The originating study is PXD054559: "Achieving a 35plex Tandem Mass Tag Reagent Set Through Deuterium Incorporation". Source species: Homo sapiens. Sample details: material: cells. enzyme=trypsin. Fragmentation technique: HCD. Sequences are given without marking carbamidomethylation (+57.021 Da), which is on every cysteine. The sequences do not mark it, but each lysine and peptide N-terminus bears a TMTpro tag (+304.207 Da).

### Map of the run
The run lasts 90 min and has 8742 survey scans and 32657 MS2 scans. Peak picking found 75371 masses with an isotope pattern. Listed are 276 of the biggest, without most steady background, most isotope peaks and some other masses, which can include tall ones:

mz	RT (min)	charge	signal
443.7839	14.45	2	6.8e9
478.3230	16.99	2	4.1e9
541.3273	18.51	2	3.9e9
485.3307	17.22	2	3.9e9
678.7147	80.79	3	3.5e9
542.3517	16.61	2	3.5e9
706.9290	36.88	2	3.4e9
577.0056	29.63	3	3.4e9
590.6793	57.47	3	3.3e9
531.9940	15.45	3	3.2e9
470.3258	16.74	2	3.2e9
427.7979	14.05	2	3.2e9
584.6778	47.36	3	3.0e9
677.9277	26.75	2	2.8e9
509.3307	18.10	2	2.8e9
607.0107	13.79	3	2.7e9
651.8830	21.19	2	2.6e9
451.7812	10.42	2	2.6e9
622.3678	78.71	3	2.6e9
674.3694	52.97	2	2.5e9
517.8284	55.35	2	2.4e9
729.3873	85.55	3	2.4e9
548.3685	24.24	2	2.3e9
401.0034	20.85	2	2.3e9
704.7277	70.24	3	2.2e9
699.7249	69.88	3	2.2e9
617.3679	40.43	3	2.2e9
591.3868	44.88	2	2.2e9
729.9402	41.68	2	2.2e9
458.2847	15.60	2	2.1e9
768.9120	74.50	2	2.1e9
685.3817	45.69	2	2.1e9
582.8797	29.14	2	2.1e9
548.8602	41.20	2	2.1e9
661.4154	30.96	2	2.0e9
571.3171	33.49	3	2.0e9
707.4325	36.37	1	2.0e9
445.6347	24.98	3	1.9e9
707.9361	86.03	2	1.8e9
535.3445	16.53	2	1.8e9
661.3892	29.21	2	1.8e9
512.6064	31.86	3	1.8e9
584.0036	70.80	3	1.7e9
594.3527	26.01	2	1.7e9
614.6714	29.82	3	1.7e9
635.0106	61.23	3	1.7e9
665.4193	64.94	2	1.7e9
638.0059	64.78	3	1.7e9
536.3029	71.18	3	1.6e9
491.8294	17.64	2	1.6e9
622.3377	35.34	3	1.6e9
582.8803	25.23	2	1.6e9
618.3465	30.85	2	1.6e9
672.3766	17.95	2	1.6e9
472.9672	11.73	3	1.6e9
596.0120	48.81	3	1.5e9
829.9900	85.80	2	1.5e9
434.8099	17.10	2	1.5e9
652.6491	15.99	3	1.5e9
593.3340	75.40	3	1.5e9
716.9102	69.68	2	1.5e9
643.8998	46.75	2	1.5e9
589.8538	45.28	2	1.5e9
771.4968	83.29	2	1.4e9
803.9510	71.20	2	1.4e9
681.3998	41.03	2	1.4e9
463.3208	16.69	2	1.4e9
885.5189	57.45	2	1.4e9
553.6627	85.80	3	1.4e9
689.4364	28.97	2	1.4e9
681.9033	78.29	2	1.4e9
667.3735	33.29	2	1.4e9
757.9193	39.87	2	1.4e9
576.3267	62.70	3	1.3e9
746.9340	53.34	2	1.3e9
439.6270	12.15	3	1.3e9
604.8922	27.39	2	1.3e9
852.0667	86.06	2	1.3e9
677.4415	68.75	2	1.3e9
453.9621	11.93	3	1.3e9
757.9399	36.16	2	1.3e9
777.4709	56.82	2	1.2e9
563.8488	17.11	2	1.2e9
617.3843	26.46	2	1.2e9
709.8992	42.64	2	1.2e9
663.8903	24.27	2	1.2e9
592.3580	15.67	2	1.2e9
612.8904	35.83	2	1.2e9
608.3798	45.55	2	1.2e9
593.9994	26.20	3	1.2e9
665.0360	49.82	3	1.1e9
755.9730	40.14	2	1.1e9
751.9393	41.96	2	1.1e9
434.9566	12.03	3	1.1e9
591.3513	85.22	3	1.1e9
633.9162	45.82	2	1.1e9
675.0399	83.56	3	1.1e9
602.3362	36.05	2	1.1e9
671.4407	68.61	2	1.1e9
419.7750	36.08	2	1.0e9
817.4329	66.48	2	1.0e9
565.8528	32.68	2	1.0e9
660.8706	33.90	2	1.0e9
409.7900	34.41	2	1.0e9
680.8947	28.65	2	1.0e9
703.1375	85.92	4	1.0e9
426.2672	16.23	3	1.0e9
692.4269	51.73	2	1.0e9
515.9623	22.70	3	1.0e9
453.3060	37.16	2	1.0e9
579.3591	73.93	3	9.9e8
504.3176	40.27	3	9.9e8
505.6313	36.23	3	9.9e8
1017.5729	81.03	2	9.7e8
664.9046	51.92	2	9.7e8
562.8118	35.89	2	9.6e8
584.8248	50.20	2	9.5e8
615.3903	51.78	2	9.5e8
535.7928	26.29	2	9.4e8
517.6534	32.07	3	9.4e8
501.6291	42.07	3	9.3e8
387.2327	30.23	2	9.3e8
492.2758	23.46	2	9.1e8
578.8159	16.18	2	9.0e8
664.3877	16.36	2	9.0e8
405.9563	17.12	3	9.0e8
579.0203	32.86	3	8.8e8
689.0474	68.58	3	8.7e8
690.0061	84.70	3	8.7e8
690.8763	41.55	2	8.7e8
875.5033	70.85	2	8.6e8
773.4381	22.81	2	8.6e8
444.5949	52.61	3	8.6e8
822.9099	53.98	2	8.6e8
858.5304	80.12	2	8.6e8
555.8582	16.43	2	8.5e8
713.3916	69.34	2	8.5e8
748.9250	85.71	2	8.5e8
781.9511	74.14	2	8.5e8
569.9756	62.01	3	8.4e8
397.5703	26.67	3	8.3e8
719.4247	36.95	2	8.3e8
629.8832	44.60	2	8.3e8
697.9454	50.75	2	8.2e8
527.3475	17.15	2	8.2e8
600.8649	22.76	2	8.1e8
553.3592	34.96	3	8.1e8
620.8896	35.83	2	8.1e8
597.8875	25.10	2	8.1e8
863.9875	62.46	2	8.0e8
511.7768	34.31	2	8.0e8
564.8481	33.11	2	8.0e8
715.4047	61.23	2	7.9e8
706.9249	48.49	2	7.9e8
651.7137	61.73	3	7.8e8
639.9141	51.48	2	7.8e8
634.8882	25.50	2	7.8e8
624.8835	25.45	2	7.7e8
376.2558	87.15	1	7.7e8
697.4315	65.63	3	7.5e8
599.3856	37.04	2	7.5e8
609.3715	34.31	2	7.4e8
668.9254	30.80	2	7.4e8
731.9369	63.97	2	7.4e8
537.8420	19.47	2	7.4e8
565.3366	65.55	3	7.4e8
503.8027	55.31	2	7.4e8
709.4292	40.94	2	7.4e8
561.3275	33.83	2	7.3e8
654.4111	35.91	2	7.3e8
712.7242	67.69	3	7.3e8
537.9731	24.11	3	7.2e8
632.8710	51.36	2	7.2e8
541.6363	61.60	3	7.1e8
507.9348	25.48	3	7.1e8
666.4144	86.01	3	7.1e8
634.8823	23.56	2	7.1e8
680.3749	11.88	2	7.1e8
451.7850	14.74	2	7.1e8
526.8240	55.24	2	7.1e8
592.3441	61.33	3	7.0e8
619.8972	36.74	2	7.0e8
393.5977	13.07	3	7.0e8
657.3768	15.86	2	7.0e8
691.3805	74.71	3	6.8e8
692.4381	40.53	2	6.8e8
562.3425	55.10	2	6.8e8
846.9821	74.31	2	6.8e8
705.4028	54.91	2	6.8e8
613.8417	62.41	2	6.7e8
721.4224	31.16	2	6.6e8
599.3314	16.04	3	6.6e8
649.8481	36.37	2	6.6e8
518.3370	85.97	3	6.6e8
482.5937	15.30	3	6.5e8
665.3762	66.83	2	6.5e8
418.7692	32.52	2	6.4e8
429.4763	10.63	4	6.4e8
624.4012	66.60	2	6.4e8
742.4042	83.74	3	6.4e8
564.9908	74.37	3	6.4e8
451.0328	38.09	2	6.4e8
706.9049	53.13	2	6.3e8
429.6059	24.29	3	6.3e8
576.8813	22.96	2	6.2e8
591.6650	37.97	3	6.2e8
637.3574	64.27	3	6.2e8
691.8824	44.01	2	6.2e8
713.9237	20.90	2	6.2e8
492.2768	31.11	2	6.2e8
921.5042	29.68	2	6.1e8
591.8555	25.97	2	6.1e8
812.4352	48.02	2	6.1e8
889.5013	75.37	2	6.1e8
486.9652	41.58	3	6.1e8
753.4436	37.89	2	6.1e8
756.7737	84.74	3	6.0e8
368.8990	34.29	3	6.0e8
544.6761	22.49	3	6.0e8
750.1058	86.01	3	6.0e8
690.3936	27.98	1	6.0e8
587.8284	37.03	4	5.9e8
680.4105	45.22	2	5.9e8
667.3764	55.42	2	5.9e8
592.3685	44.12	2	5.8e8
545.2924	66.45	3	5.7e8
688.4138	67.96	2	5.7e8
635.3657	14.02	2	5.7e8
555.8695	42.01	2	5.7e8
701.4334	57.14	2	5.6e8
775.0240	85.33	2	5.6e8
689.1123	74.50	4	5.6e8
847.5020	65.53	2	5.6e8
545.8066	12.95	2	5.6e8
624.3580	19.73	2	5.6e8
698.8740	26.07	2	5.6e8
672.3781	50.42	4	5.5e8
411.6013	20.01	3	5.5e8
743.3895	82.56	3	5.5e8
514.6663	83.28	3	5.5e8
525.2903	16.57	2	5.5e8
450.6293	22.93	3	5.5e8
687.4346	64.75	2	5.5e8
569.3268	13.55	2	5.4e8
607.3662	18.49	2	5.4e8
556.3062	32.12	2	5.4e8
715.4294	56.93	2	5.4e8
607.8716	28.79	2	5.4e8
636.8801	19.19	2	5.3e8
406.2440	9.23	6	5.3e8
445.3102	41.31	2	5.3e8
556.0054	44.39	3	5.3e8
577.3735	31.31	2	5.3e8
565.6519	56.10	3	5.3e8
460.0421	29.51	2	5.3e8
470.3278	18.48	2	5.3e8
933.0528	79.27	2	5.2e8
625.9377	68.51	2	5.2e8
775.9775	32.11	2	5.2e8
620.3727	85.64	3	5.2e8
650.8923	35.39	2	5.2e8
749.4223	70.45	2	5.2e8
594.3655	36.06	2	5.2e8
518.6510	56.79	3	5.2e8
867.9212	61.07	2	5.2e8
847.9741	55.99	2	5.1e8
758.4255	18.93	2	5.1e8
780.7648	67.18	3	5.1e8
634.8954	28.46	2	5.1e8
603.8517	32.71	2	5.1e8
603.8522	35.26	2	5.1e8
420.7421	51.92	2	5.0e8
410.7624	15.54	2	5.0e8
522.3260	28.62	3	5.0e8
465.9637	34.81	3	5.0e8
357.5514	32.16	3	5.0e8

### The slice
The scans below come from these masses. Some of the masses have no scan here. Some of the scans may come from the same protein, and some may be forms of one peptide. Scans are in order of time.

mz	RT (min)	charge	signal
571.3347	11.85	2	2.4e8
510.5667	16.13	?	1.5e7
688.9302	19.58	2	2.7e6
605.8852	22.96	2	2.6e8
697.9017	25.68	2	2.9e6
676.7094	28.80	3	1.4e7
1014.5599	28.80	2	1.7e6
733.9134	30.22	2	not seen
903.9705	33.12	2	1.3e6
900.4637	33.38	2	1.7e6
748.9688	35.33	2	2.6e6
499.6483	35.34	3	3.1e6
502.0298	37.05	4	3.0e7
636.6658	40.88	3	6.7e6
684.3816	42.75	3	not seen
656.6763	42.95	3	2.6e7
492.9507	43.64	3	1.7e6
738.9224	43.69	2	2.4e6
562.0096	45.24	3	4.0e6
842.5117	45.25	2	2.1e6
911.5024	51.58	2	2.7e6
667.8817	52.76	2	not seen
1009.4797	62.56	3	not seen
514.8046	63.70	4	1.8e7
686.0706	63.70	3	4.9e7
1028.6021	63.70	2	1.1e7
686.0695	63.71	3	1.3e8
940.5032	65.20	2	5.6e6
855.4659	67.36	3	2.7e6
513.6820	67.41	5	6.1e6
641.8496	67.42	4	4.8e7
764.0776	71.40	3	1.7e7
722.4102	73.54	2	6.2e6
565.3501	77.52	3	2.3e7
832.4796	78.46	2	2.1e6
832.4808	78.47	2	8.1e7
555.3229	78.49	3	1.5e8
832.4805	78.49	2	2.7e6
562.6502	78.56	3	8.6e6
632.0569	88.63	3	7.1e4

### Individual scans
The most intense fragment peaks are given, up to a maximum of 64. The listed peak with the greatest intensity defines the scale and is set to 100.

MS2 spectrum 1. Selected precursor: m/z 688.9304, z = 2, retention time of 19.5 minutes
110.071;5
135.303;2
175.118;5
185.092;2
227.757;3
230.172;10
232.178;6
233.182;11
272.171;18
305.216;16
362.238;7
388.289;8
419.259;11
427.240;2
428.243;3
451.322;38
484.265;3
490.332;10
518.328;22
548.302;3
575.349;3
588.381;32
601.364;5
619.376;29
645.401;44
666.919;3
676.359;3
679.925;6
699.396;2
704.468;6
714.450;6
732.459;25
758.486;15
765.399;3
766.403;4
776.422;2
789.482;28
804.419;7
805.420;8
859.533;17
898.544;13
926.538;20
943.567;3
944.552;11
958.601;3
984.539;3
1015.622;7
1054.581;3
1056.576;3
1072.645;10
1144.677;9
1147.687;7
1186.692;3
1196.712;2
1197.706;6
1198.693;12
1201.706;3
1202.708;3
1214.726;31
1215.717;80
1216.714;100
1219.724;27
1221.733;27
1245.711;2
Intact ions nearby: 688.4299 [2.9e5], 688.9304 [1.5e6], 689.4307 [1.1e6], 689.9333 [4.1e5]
Labelled peaks: 451.322 y1 +K; 588.381 y2 +H; 645.401 y3 +G; 758.486 y4 +L; 859.533 y5 +T; 958.601 y6 +V; 1015.622 y7 +G; 362.238 b1 +G; 419.259 b2 +G; 518.328 b3 +V; 619.376 b4 +T; 732.459 b5 +L; 789.482 b6 +G; 926.538 b7 +H; 601.364 b4-H2O; 714.450 b5-H2O; 490.332 a3; 704.468 a5; 898.544 a7; 679.925 prec-H2O++; 110.071 immonium H; 305.216 intact tag
Ranking:
1. GGVTLGHK (99%)
Protein: Sorbitol dehydrogenase (SORD, Q00796)

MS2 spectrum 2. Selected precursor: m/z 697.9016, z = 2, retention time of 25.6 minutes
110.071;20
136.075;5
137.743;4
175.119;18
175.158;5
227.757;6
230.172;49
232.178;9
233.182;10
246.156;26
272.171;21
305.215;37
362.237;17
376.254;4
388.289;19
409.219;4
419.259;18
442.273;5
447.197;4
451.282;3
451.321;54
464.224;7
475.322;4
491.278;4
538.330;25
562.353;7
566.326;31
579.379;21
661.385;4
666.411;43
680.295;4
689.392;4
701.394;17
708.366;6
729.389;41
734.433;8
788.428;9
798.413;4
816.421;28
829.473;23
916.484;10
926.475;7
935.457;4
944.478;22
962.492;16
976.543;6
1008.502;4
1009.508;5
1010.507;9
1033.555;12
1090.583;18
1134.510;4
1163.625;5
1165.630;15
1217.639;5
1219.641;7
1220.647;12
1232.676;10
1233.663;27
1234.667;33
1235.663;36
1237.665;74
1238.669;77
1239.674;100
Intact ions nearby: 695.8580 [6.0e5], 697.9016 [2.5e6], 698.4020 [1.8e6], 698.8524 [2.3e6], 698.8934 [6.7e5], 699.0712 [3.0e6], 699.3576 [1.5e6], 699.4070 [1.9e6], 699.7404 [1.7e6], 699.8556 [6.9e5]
Labelled peaks: 451.321 y1 +K; 579.379 y2 +Q; 666.411 y3 +S; 829.473 y4 +Y; 976.543 y5 +F; 1033.555 y6 +G; 362.237 b1 +G; 419.259 b2 +G; 566.326 b3 +F; 729.389 b4 +Y; 816.421 b5 +S; 944.478 b6 +Q; 562.353 y2-NH3; 798.413 b5-H2O; 926.475 b6-H2O; 538.330 a3; 701.394 a4; 788.428 a5; 916.484 a6; 689.392 prec-NH3++; 136.075 immonium Y; 305.215 intact tag
Ranking:
1. GGFYSQK (99%)
Protein: Cyclic GMP-AMP phosphodiesterase SMPDL3A (SMPDL3A, Q92484)

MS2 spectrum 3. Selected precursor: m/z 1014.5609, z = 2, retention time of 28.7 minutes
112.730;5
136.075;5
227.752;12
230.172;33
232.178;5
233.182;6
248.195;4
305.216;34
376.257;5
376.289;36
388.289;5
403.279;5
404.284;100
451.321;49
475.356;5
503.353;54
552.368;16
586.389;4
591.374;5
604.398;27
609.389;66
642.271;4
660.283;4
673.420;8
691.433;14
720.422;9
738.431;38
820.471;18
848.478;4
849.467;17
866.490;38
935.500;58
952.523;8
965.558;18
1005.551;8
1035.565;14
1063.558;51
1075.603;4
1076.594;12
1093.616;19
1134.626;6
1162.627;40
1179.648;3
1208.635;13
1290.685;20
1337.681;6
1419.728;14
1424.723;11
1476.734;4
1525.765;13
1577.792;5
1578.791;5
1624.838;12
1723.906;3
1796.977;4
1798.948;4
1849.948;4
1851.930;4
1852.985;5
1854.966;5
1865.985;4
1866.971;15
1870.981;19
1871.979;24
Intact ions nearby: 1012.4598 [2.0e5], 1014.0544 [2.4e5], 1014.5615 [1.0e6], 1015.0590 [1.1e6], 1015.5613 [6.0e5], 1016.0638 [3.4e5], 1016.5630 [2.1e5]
Labelled peaks: 451.321 y1 +K; 552.368 y2 +T; 609.389 y3 +G; 738.431 y4 +E; 866.490 y5 +Q; 965.558 y6 +V; 1093.616 y7 +Q; 1208.635 y8 +D; 1337.681 y9 +E; 1424.723 y10 +S; 1525.765 y11 +T; 1624.838 y12 +V; 404.284 b1 +V; 503.353 b2 +V; 604.398 b3 +T; 691.433 b4 +S; 820.471 b5 +E; 935.500 b6 +D; 1063.558 b7 +Q; 1162.627 b8 +V; 1290.685 b9 +Q; 1419.728 b10 +E; 1577.792 b12 +GT; 591.374 y3-H2O; 720.422 y4-H2O; 848.478 y5-H2O; 849.467 y5-NH3; 1075.603 y7-H2O; 1076.594 y7-NH3; 586.389 b3-H2O; 673.420 b4-H2O; 376.289 a1; 475.356 a2; 1035.565 a7; 1134.626 a8; 1005.551 prec-H2O++; 305.216 intact tag; 1578.791 b12 isotope
Ranking:
1. VVTSEDQVQEGTK (99%)
Protein: Cytoskeleton-associated protein 2 (CKAP2, Q8WWK9)

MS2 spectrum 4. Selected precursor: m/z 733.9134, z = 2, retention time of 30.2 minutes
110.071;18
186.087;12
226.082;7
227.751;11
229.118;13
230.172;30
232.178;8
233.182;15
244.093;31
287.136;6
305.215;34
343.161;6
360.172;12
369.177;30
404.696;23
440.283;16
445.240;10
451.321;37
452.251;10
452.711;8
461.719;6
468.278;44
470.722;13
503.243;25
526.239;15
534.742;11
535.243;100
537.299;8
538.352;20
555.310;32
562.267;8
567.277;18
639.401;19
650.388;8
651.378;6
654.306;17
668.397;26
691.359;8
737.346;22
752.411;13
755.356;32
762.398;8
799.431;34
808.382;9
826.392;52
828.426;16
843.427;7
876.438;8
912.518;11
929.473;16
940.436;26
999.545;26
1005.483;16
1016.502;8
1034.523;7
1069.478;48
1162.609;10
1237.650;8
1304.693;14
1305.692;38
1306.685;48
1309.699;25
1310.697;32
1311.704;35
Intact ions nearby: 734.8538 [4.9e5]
Labelled peaks: 451.321 y1 +K; 538.352 y2 +S; 639.401 y3 +T; 799.431 y4 +C; 912.518 y5 +I; 999.545 y6 +S; 468.278 b1 +Y; 555.310 b2 +S; 668.397 b3 +I; 828.426 b4 +C; 929.473 b5 +T; 1016.502 b6 +S; 537.299 b2-H2O; 650.388 b3-H2O; 440.283 a1; 305.215 intact tag
Ranking:
1. YSICTSK (99%)
Protein: DNA-directed RNA polymerase III subunit RPC1 (POLR3A, O14802)

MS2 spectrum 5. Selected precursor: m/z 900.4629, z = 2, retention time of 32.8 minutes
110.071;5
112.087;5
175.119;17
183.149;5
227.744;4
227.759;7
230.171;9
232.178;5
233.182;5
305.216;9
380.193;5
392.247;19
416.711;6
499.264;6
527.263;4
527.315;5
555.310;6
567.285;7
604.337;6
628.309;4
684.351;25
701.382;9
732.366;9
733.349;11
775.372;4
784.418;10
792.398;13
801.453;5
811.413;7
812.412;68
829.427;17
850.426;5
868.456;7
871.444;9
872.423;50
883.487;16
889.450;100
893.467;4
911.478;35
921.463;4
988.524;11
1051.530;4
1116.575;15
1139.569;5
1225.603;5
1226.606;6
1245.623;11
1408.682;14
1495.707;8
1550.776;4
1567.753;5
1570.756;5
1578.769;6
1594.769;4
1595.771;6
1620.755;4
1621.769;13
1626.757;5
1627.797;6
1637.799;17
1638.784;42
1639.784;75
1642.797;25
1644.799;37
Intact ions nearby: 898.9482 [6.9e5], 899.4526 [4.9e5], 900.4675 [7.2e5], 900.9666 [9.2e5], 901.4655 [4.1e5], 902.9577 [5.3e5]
Labelled peaks: 175.119 y1 +R; 567.285 y5; 792.398 y7 +PQ; 889.450 y8 +P; 988.524 y9 +V; 1116.575 y10 +Q; 1245.623 y11 +E; 1408.682 y12 +Y; 392.247 b1 +S; 555.310 b2 +Y; 684.351 b3 +E; 812.412 b4 +Q; 911.478 b5 +V; 775.372 y7-NH3; 871.444 y8-H2O; 872.423 y8-NH3; 893.467 b5-H2O; 527.315 a2; 784.418 a4; 883.487 a5; 380.193 int PPQG; 527.263 int PPQGF; 628.309 int PPQGFT; 112.087 immonium R-NH3; 305.216 intact tag
Ranking:
1. SYEQVPPQGFTSR (99%)
Protein: Tight junction protein 1 (TJP1, Q07157)

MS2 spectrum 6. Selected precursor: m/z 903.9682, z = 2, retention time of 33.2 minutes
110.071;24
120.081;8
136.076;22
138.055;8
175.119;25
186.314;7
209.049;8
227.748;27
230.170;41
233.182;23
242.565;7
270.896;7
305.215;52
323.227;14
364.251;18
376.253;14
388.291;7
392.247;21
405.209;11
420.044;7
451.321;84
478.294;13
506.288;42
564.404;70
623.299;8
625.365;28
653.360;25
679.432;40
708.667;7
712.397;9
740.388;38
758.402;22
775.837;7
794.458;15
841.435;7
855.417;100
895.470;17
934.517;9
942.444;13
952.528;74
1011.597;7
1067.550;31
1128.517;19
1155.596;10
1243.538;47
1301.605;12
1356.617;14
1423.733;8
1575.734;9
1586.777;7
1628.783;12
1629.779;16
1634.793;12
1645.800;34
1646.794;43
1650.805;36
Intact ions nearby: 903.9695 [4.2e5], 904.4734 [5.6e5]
Labelled peaks: 451.321 y1 +K; 564.404 y2 +I; 679.432 y3 +D; 794.458 y4 +D; 952.528 y6 +SA; 1067.550 y7 +N[+0.9840]; 392.247 b1 +S; 506.288 b2 +N; 653.360 b3 +F; 740.388 b4 +S; 855.417 b5 +N[+0.9840]; 942.444 b6 +S; 1128.517 b8 +AD; 1243.538 b9 +D; 1356.617 b10 +I; 934.517 y6-H2O; 364.251 a1; 478.294 a2; 625.365 a3; 712.397 a4; 895.470 prec-NH3++; 120.081 immonium F; 305.215 intact tag
Ranking:
1. SNFSN[+0.9840]SADDIK (99%)
Protein: Chromobox protein homolog 5 (CBX5, P45973)

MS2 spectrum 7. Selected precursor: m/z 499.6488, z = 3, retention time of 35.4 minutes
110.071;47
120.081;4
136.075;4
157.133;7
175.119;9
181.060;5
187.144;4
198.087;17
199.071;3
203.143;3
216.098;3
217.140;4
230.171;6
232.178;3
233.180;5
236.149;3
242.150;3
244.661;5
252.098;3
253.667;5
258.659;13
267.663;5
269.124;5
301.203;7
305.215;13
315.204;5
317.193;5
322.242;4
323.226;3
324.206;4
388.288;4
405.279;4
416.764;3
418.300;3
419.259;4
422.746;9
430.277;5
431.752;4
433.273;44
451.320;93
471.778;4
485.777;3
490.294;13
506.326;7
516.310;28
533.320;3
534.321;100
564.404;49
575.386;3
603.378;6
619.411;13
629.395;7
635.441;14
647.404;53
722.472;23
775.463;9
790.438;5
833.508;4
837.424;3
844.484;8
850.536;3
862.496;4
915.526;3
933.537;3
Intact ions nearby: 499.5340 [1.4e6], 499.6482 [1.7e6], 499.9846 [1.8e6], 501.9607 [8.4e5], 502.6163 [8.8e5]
Labelled peaks: 451.320 y1 +K; 564.404 y2 +I; 635.441 y3 +A; 722.472 y4 +S; 850.536 y5 +Q; 433.273 b1 +Q; 534.321 b2 +T; 647.404 b3 +L; 775.463 b4 +Q; 862.496 b5 +S; 933.537 b6 +A; 833.508 y5-NH3; 416.764 y5-H2O++; 516.310 b2-H2O; 629.395 b3-H2O; 844.484 b5-H2O; 915.526 b6-H2O; 405.279 a1; 506.326 a2; 619.411 a3; 198.087 int QS-H2O; 216.098 int QS; 242.150 int LQ; 305.215 intact tag
Ranking:
1. QTLQSAIK (99%)
Protein: Isoform 2 of Protein phosphatase 3 catalytic subunit alpha (PPP3CA, Q08209-2)

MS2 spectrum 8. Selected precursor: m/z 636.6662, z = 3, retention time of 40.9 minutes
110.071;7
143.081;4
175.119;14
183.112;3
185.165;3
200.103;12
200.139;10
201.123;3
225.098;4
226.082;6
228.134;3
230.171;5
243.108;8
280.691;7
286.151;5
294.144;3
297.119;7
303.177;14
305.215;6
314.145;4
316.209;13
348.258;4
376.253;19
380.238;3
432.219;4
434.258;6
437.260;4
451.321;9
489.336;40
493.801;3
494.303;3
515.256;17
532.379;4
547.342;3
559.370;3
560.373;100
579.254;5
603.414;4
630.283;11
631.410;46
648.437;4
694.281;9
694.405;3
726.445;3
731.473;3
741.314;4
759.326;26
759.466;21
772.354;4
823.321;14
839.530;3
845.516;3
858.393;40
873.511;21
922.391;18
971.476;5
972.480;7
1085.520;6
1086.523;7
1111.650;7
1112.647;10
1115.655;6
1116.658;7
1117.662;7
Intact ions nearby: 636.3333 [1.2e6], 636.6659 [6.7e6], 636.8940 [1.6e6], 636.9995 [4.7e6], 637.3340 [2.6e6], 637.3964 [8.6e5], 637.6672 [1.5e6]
Labelled peaks: 175.119 y1 +R; 303.177 y2 +Q; 432.219 y3 +E; 579.254 y4 +M[+15.9949]; 694.281 y5 +D; 823.321 y6 +E; 922.391 y7 +V; 376.253 b1 +A; 489.336 b2 +L; 560.373 b3 +A; 631.410 b4 +A; 759.466 b5 +Q; 873.511 b6 +N; 286.151 y2-NH3; 515.256 y4-CH4SO; 759.326 y6-CH4SO; 858.393 y7-CH4SO; 971.476 y8-CH4SO; 1085.520 y9-CH4SO; 630.283 y10-H2O++; 348.258 a1; 532.379 a3; 603.414 a4; 731.473 a5; 845.516 a6; 143.081 int AA; 200.103 int AQ; 200.139 int NI-CO; 228.134 int NI; 243.108 int QN; 314.145 int AQN; 305.215 intact tag; 1086.523 y9-CH4SO isotope
Ranking:
1. ALAAQNIVEDM[+15.9949]EQR (99%)
Protein: UDP-N-acetylhexosamine pyrophosphorylase (UAP1, Q16222)

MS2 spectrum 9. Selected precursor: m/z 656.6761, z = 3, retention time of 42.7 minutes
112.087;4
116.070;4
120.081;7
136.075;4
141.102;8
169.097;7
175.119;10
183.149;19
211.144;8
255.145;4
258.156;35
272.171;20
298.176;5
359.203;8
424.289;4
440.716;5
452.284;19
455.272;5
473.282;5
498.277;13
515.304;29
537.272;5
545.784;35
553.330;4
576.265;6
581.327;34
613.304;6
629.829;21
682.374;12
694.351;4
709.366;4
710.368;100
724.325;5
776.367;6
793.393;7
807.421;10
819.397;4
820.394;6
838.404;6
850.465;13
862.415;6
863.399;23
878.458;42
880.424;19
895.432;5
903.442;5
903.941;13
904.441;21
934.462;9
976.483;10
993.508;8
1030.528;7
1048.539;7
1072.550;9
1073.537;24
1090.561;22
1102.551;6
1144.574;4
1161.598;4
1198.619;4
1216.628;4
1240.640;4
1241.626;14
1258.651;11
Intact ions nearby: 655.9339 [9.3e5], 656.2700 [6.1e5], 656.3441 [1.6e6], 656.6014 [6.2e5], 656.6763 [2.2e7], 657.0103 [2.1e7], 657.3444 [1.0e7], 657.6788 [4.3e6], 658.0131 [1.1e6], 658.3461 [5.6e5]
Labelled peaks: 175.119 y1 +R; 272.171 y2 +P; 515.304 y4 +SR; 258.156 y4++; 793.393 y6 +YD; 880.424 y7 +S; 440.716 y7++; 993.508 y8 +L; 1090.561 y9 +P; 545.784 y9++; 1161.598 y10 +A; 1258.651 y11 +P; 629.829 y11++; 694.351 y12++ +E; 452.284 b1 +F; 581.327 b2 +E; 710.368 b3 +E; 807.421 b4 +P; 878.458 b5 +A; 255.145 y2-NH3; 498.277 y4-NH3; 613.304 y5-NH3; 776.367 y6-NH3; 862.415 y7-H2O; 863.399 y7-NH3; 976.483 y8-NH3; 1072.550 y9-H2O; 1073.537 y9-NH3; 537.272 y9-NH3++; 1144.574 y10-NH3; 1240.640 y11-H2O; 1241.626 y11-NH3; 424.289 a1; 553.330 a2; 682.374 a3; 850.465 a5; 141.102 int PA-CO; 169.097 int PA; 183.149 int PL-CO; 211.144 int PL; 298.176 int PLS; 576.265 int PLSYD; 112.087 immonium R-NH3; 120.081 immonium F; 136.075 immonium Y
Ranking:
1. FEEPAPLSYDSRPR (99%)
Protein: Tight junction protein 1 (TJP1, Q07157)

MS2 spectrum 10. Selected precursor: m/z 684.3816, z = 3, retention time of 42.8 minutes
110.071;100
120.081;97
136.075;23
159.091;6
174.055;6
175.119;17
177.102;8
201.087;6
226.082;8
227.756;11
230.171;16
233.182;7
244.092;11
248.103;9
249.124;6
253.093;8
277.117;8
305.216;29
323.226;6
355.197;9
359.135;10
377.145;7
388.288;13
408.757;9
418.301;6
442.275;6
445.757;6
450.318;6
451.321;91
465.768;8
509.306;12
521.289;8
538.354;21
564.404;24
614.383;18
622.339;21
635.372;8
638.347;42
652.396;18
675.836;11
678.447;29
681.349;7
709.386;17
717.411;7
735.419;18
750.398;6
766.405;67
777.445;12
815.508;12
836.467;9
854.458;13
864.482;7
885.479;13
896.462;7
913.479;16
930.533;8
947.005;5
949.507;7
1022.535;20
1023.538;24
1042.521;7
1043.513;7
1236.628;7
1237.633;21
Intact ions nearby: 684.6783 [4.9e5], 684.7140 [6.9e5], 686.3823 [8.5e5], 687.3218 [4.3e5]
Labelled peaks: 451.321 y1 +K; 564.404 y2 +L; 678.447 y3 +N; 815.508 y4 +H; 930.533 y5 +N[+0.9840]; 465.768 y5++; 521.289 b2 +SE; 622.339 b3 +T; 735.419 b4 +I; 836.467 b5 +T; 1022.535 b7 +AD; 1236.628 b9 +VN[+0.9840]; 717.411 b4-H2O; 110.071 immonium H; 305.216 intact tag; 1023.538 b7 isotope
Ranking:
1. SETITADVN[+0.9840]HNLK (99%)
Protein: UDP-N-acetylhexosamine pyrophosphorylase (UAP1, Q16222)

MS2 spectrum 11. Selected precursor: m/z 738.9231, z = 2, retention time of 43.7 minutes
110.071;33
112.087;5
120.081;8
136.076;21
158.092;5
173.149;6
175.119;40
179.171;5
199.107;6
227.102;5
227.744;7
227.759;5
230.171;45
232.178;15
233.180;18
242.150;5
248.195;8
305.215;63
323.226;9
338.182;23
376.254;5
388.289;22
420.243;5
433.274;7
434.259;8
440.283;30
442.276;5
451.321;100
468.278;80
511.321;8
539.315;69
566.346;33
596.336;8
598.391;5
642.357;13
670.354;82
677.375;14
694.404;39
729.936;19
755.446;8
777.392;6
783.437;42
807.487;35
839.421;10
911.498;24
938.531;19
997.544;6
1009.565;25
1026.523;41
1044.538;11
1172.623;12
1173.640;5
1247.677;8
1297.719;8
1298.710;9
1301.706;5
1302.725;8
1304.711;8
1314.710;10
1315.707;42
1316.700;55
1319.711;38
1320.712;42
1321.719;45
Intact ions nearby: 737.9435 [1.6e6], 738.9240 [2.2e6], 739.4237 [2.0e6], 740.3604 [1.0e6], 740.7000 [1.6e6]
Labelled peaks: 451.321 y1 +K; 566.346 y2 +D; 694.404 y3 +Q; 807.487 y4 +L; 938.531 y5 +M; 1009.565 y6 +A; 468.278 b1 +Y; 539.315 b2 +A; 670.354 b3 +M; 783.437 b4 +L; 911.498 b5 +Q; 1026.523 b6 +D; 677.375 y3-NH3; 440.283 a1; 511.321 a2; 642.357 a3; 755.446 a4; 242.150 int LQ; 136.076 immonium Y; 305.215 intact tag
Ranking:
1. YAMLQDK (99%)
Protein: Death domain-associated protein 6 (DAXX, Q9UER7)

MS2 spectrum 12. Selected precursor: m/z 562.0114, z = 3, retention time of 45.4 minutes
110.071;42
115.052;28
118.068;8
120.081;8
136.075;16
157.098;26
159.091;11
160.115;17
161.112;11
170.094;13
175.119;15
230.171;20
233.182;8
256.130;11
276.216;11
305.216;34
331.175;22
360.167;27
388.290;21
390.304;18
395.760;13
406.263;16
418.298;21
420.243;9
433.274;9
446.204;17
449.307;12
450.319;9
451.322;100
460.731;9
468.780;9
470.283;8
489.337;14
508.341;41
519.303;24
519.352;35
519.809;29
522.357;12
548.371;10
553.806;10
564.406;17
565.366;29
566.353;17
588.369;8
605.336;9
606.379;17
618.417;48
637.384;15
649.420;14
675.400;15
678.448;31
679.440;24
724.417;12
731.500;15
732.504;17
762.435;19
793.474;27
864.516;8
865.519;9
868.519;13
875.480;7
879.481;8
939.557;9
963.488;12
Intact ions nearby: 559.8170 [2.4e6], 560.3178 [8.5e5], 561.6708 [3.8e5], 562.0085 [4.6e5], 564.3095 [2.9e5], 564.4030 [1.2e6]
Labelled peaks: 451.322 y1 +K; 508.341 y2 +G; 637.384 y3 +E; 724.417 y4 +S; 406.263 b1 +T; 519.352 b2 +L; 618.417 b3 +V; 731.500 b4 +L; 305.216 intact tag
Ranking:
1. TLVLQTSEGK (95%)
Protein: Isoform 5 of E3 ubiquitin-protein ligase TRIM9 (TRIM9, Q9C026-5)

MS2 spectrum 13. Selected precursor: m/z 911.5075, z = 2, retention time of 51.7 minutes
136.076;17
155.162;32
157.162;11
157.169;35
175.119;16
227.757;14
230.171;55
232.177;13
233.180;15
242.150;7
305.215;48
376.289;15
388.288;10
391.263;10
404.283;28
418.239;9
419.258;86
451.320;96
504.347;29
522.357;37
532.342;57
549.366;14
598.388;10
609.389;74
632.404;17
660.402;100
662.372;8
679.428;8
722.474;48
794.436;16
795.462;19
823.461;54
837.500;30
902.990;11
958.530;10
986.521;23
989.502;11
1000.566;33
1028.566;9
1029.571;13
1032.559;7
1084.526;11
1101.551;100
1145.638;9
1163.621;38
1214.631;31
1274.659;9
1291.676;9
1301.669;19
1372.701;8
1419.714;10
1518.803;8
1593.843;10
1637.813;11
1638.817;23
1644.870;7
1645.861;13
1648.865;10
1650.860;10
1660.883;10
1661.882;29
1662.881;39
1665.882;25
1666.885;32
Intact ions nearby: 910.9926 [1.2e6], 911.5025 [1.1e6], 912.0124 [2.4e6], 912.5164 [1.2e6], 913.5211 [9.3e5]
Labelled peaks: 451.320 y1 +K; 598.388 y2 +F; 1028.566 y7; 404.283 b1 +V; 532.342 b2 +Q; 794.436 b4 +FD; 376.289 a1; 504.347 a2; 902.990 prec-NH3++; 305.215 intact tag
Ranking:
1. VQFDGTNSAFK (98%)
Protein: Cytoskeleton-associated protein 2 (CKAP2, Q8WWK9)

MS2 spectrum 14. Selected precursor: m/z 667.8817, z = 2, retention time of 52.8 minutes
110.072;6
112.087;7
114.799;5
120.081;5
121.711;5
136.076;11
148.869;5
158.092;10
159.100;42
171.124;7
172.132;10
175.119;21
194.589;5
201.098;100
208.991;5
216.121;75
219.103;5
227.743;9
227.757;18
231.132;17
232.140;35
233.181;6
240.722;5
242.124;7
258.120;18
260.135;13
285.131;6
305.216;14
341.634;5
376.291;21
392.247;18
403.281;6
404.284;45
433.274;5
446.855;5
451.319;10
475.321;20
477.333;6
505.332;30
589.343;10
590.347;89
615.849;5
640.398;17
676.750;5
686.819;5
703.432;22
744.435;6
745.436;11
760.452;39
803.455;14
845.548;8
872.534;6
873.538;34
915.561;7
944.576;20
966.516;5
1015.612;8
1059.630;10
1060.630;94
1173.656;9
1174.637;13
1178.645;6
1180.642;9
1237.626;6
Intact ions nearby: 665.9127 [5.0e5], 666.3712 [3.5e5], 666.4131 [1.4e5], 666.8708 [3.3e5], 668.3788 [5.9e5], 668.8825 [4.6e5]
Labelled peaks: -
Ranking: unidentified

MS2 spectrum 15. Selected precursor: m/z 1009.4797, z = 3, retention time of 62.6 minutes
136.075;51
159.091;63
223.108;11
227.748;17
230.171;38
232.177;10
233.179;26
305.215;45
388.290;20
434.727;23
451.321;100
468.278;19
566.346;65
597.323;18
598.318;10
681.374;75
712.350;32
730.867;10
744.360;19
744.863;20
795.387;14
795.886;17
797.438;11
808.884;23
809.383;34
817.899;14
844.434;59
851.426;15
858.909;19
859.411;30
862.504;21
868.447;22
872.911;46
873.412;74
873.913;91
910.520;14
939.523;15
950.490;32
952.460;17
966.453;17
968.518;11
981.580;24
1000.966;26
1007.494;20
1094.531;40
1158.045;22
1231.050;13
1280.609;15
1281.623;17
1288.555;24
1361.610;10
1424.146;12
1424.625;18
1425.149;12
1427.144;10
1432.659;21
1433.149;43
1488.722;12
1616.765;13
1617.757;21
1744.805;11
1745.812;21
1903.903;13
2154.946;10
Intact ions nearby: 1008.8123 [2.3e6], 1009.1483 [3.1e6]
Labelled peaks: 451.321 y1 +K; 566.346 y2 +D; 681.374 y3 +D; 844.434 y4 +Y; 1007.494 y5 +Y; 1094.531 y6 +S; 1280.609 y7 +W; 468.278 b1 +Y; 597.323 b2 +E; 712.350 b3 +D; 868.447 b4 +R; 434.727 b4++; 744.360 b9++; 1616.765 b10 +E; 808.884 b10++; 1744.805 b11 +Q; 872.911 b11++; 851.426 b4-NH3; 950.490 b5-NH3; 1000.966 b13-NH3++; 136.075 immonium Y; 159.091 immonium W; 305.215 intact tag; 744.863 b9++ isotope; 809.383 b10++ isotope; 873.412 b11++ isotope; 873.913 b11++ 2nd isotope; 1281.623 y7 isotope; 1617.757 b10 isotope; 1745.812 b11 isotope
Ranking:
1. YEDRVPMYEEQWSYYDDK as its M+2 isotope (98%)
Protein: Tight junction protein 1 (TJP1, Q07157)

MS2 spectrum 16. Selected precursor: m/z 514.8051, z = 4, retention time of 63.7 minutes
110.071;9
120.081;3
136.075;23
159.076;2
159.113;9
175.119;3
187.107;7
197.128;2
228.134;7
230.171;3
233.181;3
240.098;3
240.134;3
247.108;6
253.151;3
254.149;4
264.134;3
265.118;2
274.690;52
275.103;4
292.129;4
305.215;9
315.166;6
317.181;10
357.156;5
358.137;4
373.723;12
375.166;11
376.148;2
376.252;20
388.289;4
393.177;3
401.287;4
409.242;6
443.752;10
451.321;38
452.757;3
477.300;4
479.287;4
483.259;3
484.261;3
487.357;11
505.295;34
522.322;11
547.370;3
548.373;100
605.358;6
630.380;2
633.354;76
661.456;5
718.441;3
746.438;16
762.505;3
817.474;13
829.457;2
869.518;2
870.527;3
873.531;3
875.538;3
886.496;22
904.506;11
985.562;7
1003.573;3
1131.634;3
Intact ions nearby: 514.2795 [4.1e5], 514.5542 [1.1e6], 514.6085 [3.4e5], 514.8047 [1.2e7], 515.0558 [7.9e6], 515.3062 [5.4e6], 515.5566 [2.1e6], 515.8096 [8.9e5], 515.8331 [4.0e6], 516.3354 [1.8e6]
Labelled peaks: 451.321 y1 +K; 548.373 y2 +P; 274.690 y2++; 661.456 y3 +L; 762.505 y4 +T; 376.252 b1 +A; 505.295 b2 +E; 633.354 b3 +Q; 746.438 b4 +L; 817.474 b5 +A; 904.506 b6 +S; 1003.573 b7 +V; 1131.634 b8 +Q; 886.496 b6-H2O; 985.562 b7-H2O; 477.300 a2; 605.358 a3; 718.441 a4; 159.076 int AS; 159.113 int SV-CO; 187.107 int SV; 228.134 int VQ; 247.108 int YT-H2O; 264.134 int QY-CO; 265.118 int YT; 292.129 int QY; 315.166 int SVQ; 375.166 int QYT-H2O; 393.177 int QYT; 136.075 immonium Y; 305.215 intact tag
Ranking:
1. AEQLASVQYTLPK (99%)
Protein: Tight junction protein 1 (TJP1, Q07157)

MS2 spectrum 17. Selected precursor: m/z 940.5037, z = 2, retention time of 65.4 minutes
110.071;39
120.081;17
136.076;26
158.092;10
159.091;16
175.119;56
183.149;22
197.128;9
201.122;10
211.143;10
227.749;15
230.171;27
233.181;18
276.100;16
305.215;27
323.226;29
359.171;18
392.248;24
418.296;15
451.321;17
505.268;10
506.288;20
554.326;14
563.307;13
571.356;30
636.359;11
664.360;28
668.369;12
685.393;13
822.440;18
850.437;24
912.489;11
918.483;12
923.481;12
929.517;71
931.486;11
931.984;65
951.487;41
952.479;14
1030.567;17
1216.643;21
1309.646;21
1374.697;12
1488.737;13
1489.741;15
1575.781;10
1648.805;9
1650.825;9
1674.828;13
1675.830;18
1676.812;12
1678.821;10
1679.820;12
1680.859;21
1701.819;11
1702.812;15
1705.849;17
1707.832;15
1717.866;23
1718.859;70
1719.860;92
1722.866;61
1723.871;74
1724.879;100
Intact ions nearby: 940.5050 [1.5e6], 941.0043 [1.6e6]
Labelled peaks: 175.119 y1 +R; 571.356 y5; 685.393 y6 +N; 929.517 y8 +PF; 1030.567 y9 +T; 1216.643 y10 +W; 1374.697 y12 +GT; 392.248 b1 +S; 506.288 b2 +N; 563.307 b3 +G; 664.360 b4 +T; 850.437 b5 +W; 951.487 b6 +T; 1309.646 b9 +PFN; 158.092 y1-NH3; 554.326 y5-NH3; 668.369 y6-NH3; 912.489 y8-NH3; 636.359 a4; 822.440 a5; 931.486 prec-H2O++; 931.984 prec-NH3++; 359.171 int PFN; 120.081 immonium F; 159.091 immonium W; 305.215 intact tag
Ranking:
1. SNGTWTPFNPVTVR (99%)
Protein: Programmed cell death protein 6 (PDCD6, O75340)

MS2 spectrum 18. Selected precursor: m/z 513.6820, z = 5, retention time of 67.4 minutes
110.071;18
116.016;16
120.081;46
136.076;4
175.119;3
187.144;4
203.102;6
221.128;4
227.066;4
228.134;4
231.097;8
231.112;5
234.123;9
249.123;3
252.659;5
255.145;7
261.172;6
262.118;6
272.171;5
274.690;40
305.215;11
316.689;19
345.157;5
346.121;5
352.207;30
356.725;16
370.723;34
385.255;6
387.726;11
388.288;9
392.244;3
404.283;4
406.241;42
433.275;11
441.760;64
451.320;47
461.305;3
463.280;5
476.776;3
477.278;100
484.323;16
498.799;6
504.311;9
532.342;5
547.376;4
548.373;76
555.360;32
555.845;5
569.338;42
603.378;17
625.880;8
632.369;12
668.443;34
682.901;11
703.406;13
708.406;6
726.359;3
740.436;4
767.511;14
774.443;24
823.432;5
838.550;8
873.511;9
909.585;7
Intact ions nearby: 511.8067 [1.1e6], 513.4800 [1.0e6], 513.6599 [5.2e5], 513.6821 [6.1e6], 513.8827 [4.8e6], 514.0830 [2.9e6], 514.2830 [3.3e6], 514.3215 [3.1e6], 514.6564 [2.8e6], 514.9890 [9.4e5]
Labelled peaks: 451.320 y1 +K; 548.373 y2 +P; 274.690 y2++; 708.406 y3 +C; 823.432 y4 +D; 404.283 b1 +V; 532.342 b2 +Q; 603.378 b3 +A; 740.436 b4 +H; 370.723 b4++; 406.241 b5++ +A; 441.760 b6++ +A; 477.278 b7++ +A; 569.338 b9++ +AL; 625.880 b10++ +I; 682.901 b11++ +N; 203.102 int TE-CO; 221.128 int FT-CO; 228.134 int IN; 231.097 int TE; 231.112 int FT-H2O; 234.123 int NF-CO; 249.123 int FT; 262.118 int NF; 110.071 immonium H; 120.081 immonium F; 305.215 intact tag
Ranking:
1. VQAHAAAALINFTEDCPK (99%)
Protein: Importin-5 (IPO5, O00410)

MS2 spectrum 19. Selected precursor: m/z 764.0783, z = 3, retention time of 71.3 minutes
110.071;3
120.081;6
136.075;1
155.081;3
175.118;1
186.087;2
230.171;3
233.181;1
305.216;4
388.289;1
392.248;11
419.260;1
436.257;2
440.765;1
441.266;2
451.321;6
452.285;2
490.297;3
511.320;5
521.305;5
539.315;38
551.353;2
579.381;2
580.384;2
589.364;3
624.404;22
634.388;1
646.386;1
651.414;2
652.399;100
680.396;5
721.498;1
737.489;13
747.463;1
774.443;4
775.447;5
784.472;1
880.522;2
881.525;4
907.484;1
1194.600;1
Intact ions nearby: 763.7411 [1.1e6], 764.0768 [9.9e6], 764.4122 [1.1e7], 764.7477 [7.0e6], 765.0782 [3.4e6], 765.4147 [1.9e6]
Labelled peaks: 451.321 y1 +K; 579.381 y2 +Q; 880.522 y5 +PGF; 440.765 y5++; 419.260 b1 +N; 490.297 b2 +A; 589.364 b3 +V; 646.386 b4 +G; 774.443 b5 +Q; 120.081 immonium F; 305.216 intact tag
Ranking:
1. NAVGQMATDFAPGFQK (90%)
Protein: Importin-5 (IPO5, O00410)

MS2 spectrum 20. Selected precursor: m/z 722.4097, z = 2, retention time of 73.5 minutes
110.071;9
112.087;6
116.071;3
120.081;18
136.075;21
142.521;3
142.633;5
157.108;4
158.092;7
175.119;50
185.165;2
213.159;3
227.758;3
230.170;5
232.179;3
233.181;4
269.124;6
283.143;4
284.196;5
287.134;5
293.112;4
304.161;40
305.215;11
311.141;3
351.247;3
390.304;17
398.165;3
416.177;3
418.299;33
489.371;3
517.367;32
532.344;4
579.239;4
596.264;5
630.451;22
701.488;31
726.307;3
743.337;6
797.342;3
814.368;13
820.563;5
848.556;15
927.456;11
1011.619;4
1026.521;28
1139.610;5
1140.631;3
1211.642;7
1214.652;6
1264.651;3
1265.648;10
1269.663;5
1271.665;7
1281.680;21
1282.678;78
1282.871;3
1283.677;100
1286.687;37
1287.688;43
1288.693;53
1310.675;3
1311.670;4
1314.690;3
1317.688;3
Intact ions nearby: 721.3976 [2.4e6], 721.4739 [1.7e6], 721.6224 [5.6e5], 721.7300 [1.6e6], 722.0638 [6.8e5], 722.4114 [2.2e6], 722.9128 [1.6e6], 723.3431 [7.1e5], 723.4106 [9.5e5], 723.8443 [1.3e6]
Labelled peaks: 175.119 y1 +R; 304.161 y2 +E; 596.264 y4 +YE; 743.337 y5 +F; 814.368 y6 +A; 927.456 y7 +I; 1026.521 y8 +V; 418.299 b1 +I; 517.367 b2 +V; 630.451 b3 +I; 701.488 b4 +A; 848.556 b5 +F; 1011.619 b6 +Y; 157.108 y1-H2O; 158.092 y1-NH3; 287.134 y2-NH3; 416.177 y3-NH3; 579.239 y4-NH3; 726.307 y5-NH3; 797.342 y6-NH3; 390.304 a1; 489.371 a2; 820.563 a5; 185.165 int VI-CO; 213.159 int VI; 283.143 int FY-CO; 284.196 int VIA; 293.112 int YE; 311.141 int FY; 112.087 immonium R-NH3; 120.081 immonium F; 136.075 immonium Y; 305.215 intact tag
Ranking:
1. IVIAFYEER (99%)
Protein: Chromobox protein homolog 5 (CBX5, P45973) (or a close relative)

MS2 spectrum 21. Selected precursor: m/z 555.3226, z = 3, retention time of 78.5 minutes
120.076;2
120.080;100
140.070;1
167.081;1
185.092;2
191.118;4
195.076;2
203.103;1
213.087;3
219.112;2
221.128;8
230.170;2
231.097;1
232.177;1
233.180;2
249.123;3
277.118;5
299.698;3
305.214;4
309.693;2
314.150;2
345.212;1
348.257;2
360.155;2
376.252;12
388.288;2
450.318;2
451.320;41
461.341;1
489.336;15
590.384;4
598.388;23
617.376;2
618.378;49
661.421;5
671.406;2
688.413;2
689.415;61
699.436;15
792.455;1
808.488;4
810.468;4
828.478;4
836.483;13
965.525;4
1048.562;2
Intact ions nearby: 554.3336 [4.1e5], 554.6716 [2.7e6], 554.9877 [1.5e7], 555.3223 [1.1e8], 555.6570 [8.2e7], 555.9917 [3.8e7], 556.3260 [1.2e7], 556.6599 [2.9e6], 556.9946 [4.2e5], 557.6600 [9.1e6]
Labelled peaks: 451.320 y1 +K; 598.388 y2 +F; 299.698 y2++; 699.436 y3 +T; 828.478 y4 +E; 376.252 b1 +A; 489.336 b2 +L; 618.378 b3 +E; 689.415 b4 +A; 836.483 b5 +F; 965.525 b6 +E; 810.468 y4-H2O; 671.406 b4-H2O; 1048.562 b7-H2O; 348.257 a1; 461.341 a2; 590.384 a3; 661.421 a4; 808.488 a5; 191.118 int AF-CO; 203.103 int ET-CO; 213.087 int ET-H2O; 219.112 int AF; 221.128 int TF-CO; 231.097 int ET; 249.123 int TF; 277.118 int FE; 120.080 immonium F; 305.214 intact tag
Ranking:
1. ALEAFETFK (99%)
Protein: Sorbitol dehydrogenase (SORD, Q00796)

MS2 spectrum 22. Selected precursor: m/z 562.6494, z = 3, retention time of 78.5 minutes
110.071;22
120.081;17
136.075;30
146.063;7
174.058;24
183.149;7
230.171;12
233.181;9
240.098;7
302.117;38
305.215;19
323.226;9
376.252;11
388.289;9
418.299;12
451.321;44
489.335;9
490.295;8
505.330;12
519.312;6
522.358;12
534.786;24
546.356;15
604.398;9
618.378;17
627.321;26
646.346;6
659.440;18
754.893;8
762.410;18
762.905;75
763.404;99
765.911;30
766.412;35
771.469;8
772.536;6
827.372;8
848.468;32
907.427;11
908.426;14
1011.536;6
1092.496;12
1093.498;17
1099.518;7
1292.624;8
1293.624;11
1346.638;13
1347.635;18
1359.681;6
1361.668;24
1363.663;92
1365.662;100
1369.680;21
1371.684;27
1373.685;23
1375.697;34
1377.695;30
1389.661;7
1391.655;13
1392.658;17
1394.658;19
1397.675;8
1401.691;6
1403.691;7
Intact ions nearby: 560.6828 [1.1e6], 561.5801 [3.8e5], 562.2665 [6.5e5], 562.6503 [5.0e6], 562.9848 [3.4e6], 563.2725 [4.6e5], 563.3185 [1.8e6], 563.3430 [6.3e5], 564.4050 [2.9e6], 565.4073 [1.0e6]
Labelled peaks: -
Ranking: not identified

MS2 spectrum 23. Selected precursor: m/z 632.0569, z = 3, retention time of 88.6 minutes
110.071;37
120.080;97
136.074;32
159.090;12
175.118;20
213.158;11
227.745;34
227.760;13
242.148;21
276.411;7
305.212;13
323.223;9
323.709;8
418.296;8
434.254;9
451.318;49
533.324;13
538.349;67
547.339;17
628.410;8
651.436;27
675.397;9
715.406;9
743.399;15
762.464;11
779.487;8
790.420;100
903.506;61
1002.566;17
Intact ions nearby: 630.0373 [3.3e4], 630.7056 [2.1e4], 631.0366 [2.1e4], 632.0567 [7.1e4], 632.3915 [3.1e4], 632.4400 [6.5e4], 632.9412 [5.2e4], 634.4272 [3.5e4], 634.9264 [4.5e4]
Labelled peaks: 451.318 y1 +K; 538.349 y2 +S; 651.436 y3 +I; 779.487 y4 +Q; 434.254 b1 +E; 547.339 b2 +I; 675.397 b4 +GA; 790.420 b5 +D; 903.506 b6 +L; 1002.566 b7 +V; 762.464 y4-NH3; 213.158 int LV; 242.148 int LQ; 305.212 intact tag
Ranking:
1. EIGADLVLQISK (99%)
Protein: Sorbitol dehydrogenase (SORD, Q00796)

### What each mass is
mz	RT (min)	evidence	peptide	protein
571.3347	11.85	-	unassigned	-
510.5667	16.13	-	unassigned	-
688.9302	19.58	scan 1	GGVTLGHK	SORD
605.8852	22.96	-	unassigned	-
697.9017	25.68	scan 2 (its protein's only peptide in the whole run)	GGFYSQK	SMPDL3A (rests on one peptide)
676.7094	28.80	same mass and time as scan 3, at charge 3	VVTSEDQVQEGTK	CKAP2
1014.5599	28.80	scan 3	VVTSEDQVQEGTK	CKAP2
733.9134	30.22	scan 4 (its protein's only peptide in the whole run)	YSICTSK	POLR3A (rests on one peptide)
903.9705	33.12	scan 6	SNFSN[+0.9840]SADDIK	CBX5
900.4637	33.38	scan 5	SYEQVPPQGFTSR	TJP1
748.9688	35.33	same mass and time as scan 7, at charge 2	QTLQSAIK	PPP3CA
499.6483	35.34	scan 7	QTLQSAIK	PPP3CA
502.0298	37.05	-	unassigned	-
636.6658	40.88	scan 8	ALAAQNIVEDM[+15.9949]EQR	UAP1
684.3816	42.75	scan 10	SETITADVN[+0.9840]HNLK	UAP1
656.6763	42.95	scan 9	FEEPAPLSYDSRPR	TJP1
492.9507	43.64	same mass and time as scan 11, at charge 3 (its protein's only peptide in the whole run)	YAMLQDK	DAXX (rests on one peptide)
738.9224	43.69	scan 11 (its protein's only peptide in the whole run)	YAMLQDK	DAXX (rests on one peptide)
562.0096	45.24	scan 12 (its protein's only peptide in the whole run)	TLVLQTSEGK	TRIM9 (rests on one peptide)
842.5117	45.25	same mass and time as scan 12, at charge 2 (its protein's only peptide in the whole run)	TLVLQTSEGK	TRIM9 (rests on one peptide)
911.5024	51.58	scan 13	VQFDGTNSAFK	CKAP2
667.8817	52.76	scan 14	unassigned	-
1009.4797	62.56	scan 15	YEDRVPMYEEQWSYYDDK as its M+2 isotope	TJP1
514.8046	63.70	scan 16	AEQLASVQYTLPK	TJP1
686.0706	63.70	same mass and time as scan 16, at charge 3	AEQLASVQYTLPK	TJP1
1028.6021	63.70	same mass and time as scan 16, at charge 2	AEQLASVQYTLPK	TJP1
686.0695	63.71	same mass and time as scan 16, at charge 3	AEQLASVQYTLPK	TJP1
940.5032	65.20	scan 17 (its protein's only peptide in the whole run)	SNGTWTPFNPVTVR	PDCD6 (rests on one peptide)
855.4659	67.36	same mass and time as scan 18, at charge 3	VQAHAAAALINFTEDCPK	IPO5
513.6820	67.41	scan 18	VQAHAAAALINFTEDCPK	IPO5
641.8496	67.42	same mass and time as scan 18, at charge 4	VQAHAAAALINFTEDCPK	IPO5
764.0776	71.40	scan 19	NAVGQMATDFAPGFQK	IPO5
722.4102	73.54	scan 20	IVIAFYEER	CBX5 (or a close relative)
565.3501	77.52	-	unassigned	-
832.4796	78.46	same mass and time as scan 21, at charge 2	ALEAFETFK	SORD
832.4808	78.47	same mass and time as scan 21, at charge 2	ALEAFETFK	SORD
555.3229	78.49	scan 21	ALEAFETFK	SORD
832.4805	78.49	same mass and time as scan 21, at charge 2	ALEAFETFK	SORD
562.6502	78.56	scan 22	unassigned	-
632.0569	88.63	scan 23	EIGADLVLQISK	SORD

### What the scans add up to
- Scans 1, 21 and 23: 3 peptides of Sorbitol dehydrogenase (SORD, Q00796). These scans cover residues 168-175, 215-226 and 331-339 of its 357 residues.
- Scans 3 and 13: 2 peptides of Cytoskeleton-associated protein 2 (CKAP2, Q8WWK9). These scans cover residues 58-70 and 607-617 of its 683 residues.
- Scans 5, 9, 15 and 16: 4 peptides of Tight junction protein 1 (TJP1, Q07157). These scans cover residues 580-592, 1080-1097, 1132-1145 and 1198-1210 of its 1748 residues.
- Scans 6 and 20: 2 peptides of Chromobox protein homolog 5 (CBX5, P45973). These scans cover residues 92-102 and 163-171 of its 191 residues. 1 of the peptides could also come from a close relative.
- Scans 8 and 10: 2 peptides of UDP-N-acetylhexosamine pyrophosphorylase (UAP1, Q16222). These scans cover residues 229-242 and 460-472 of its 522 residues.
- Scans 18 and 19: 2 peptides of Importin-5 (IPO5, O00410). These scans cover residues 421-436 and 458-475 of its 1097 residues.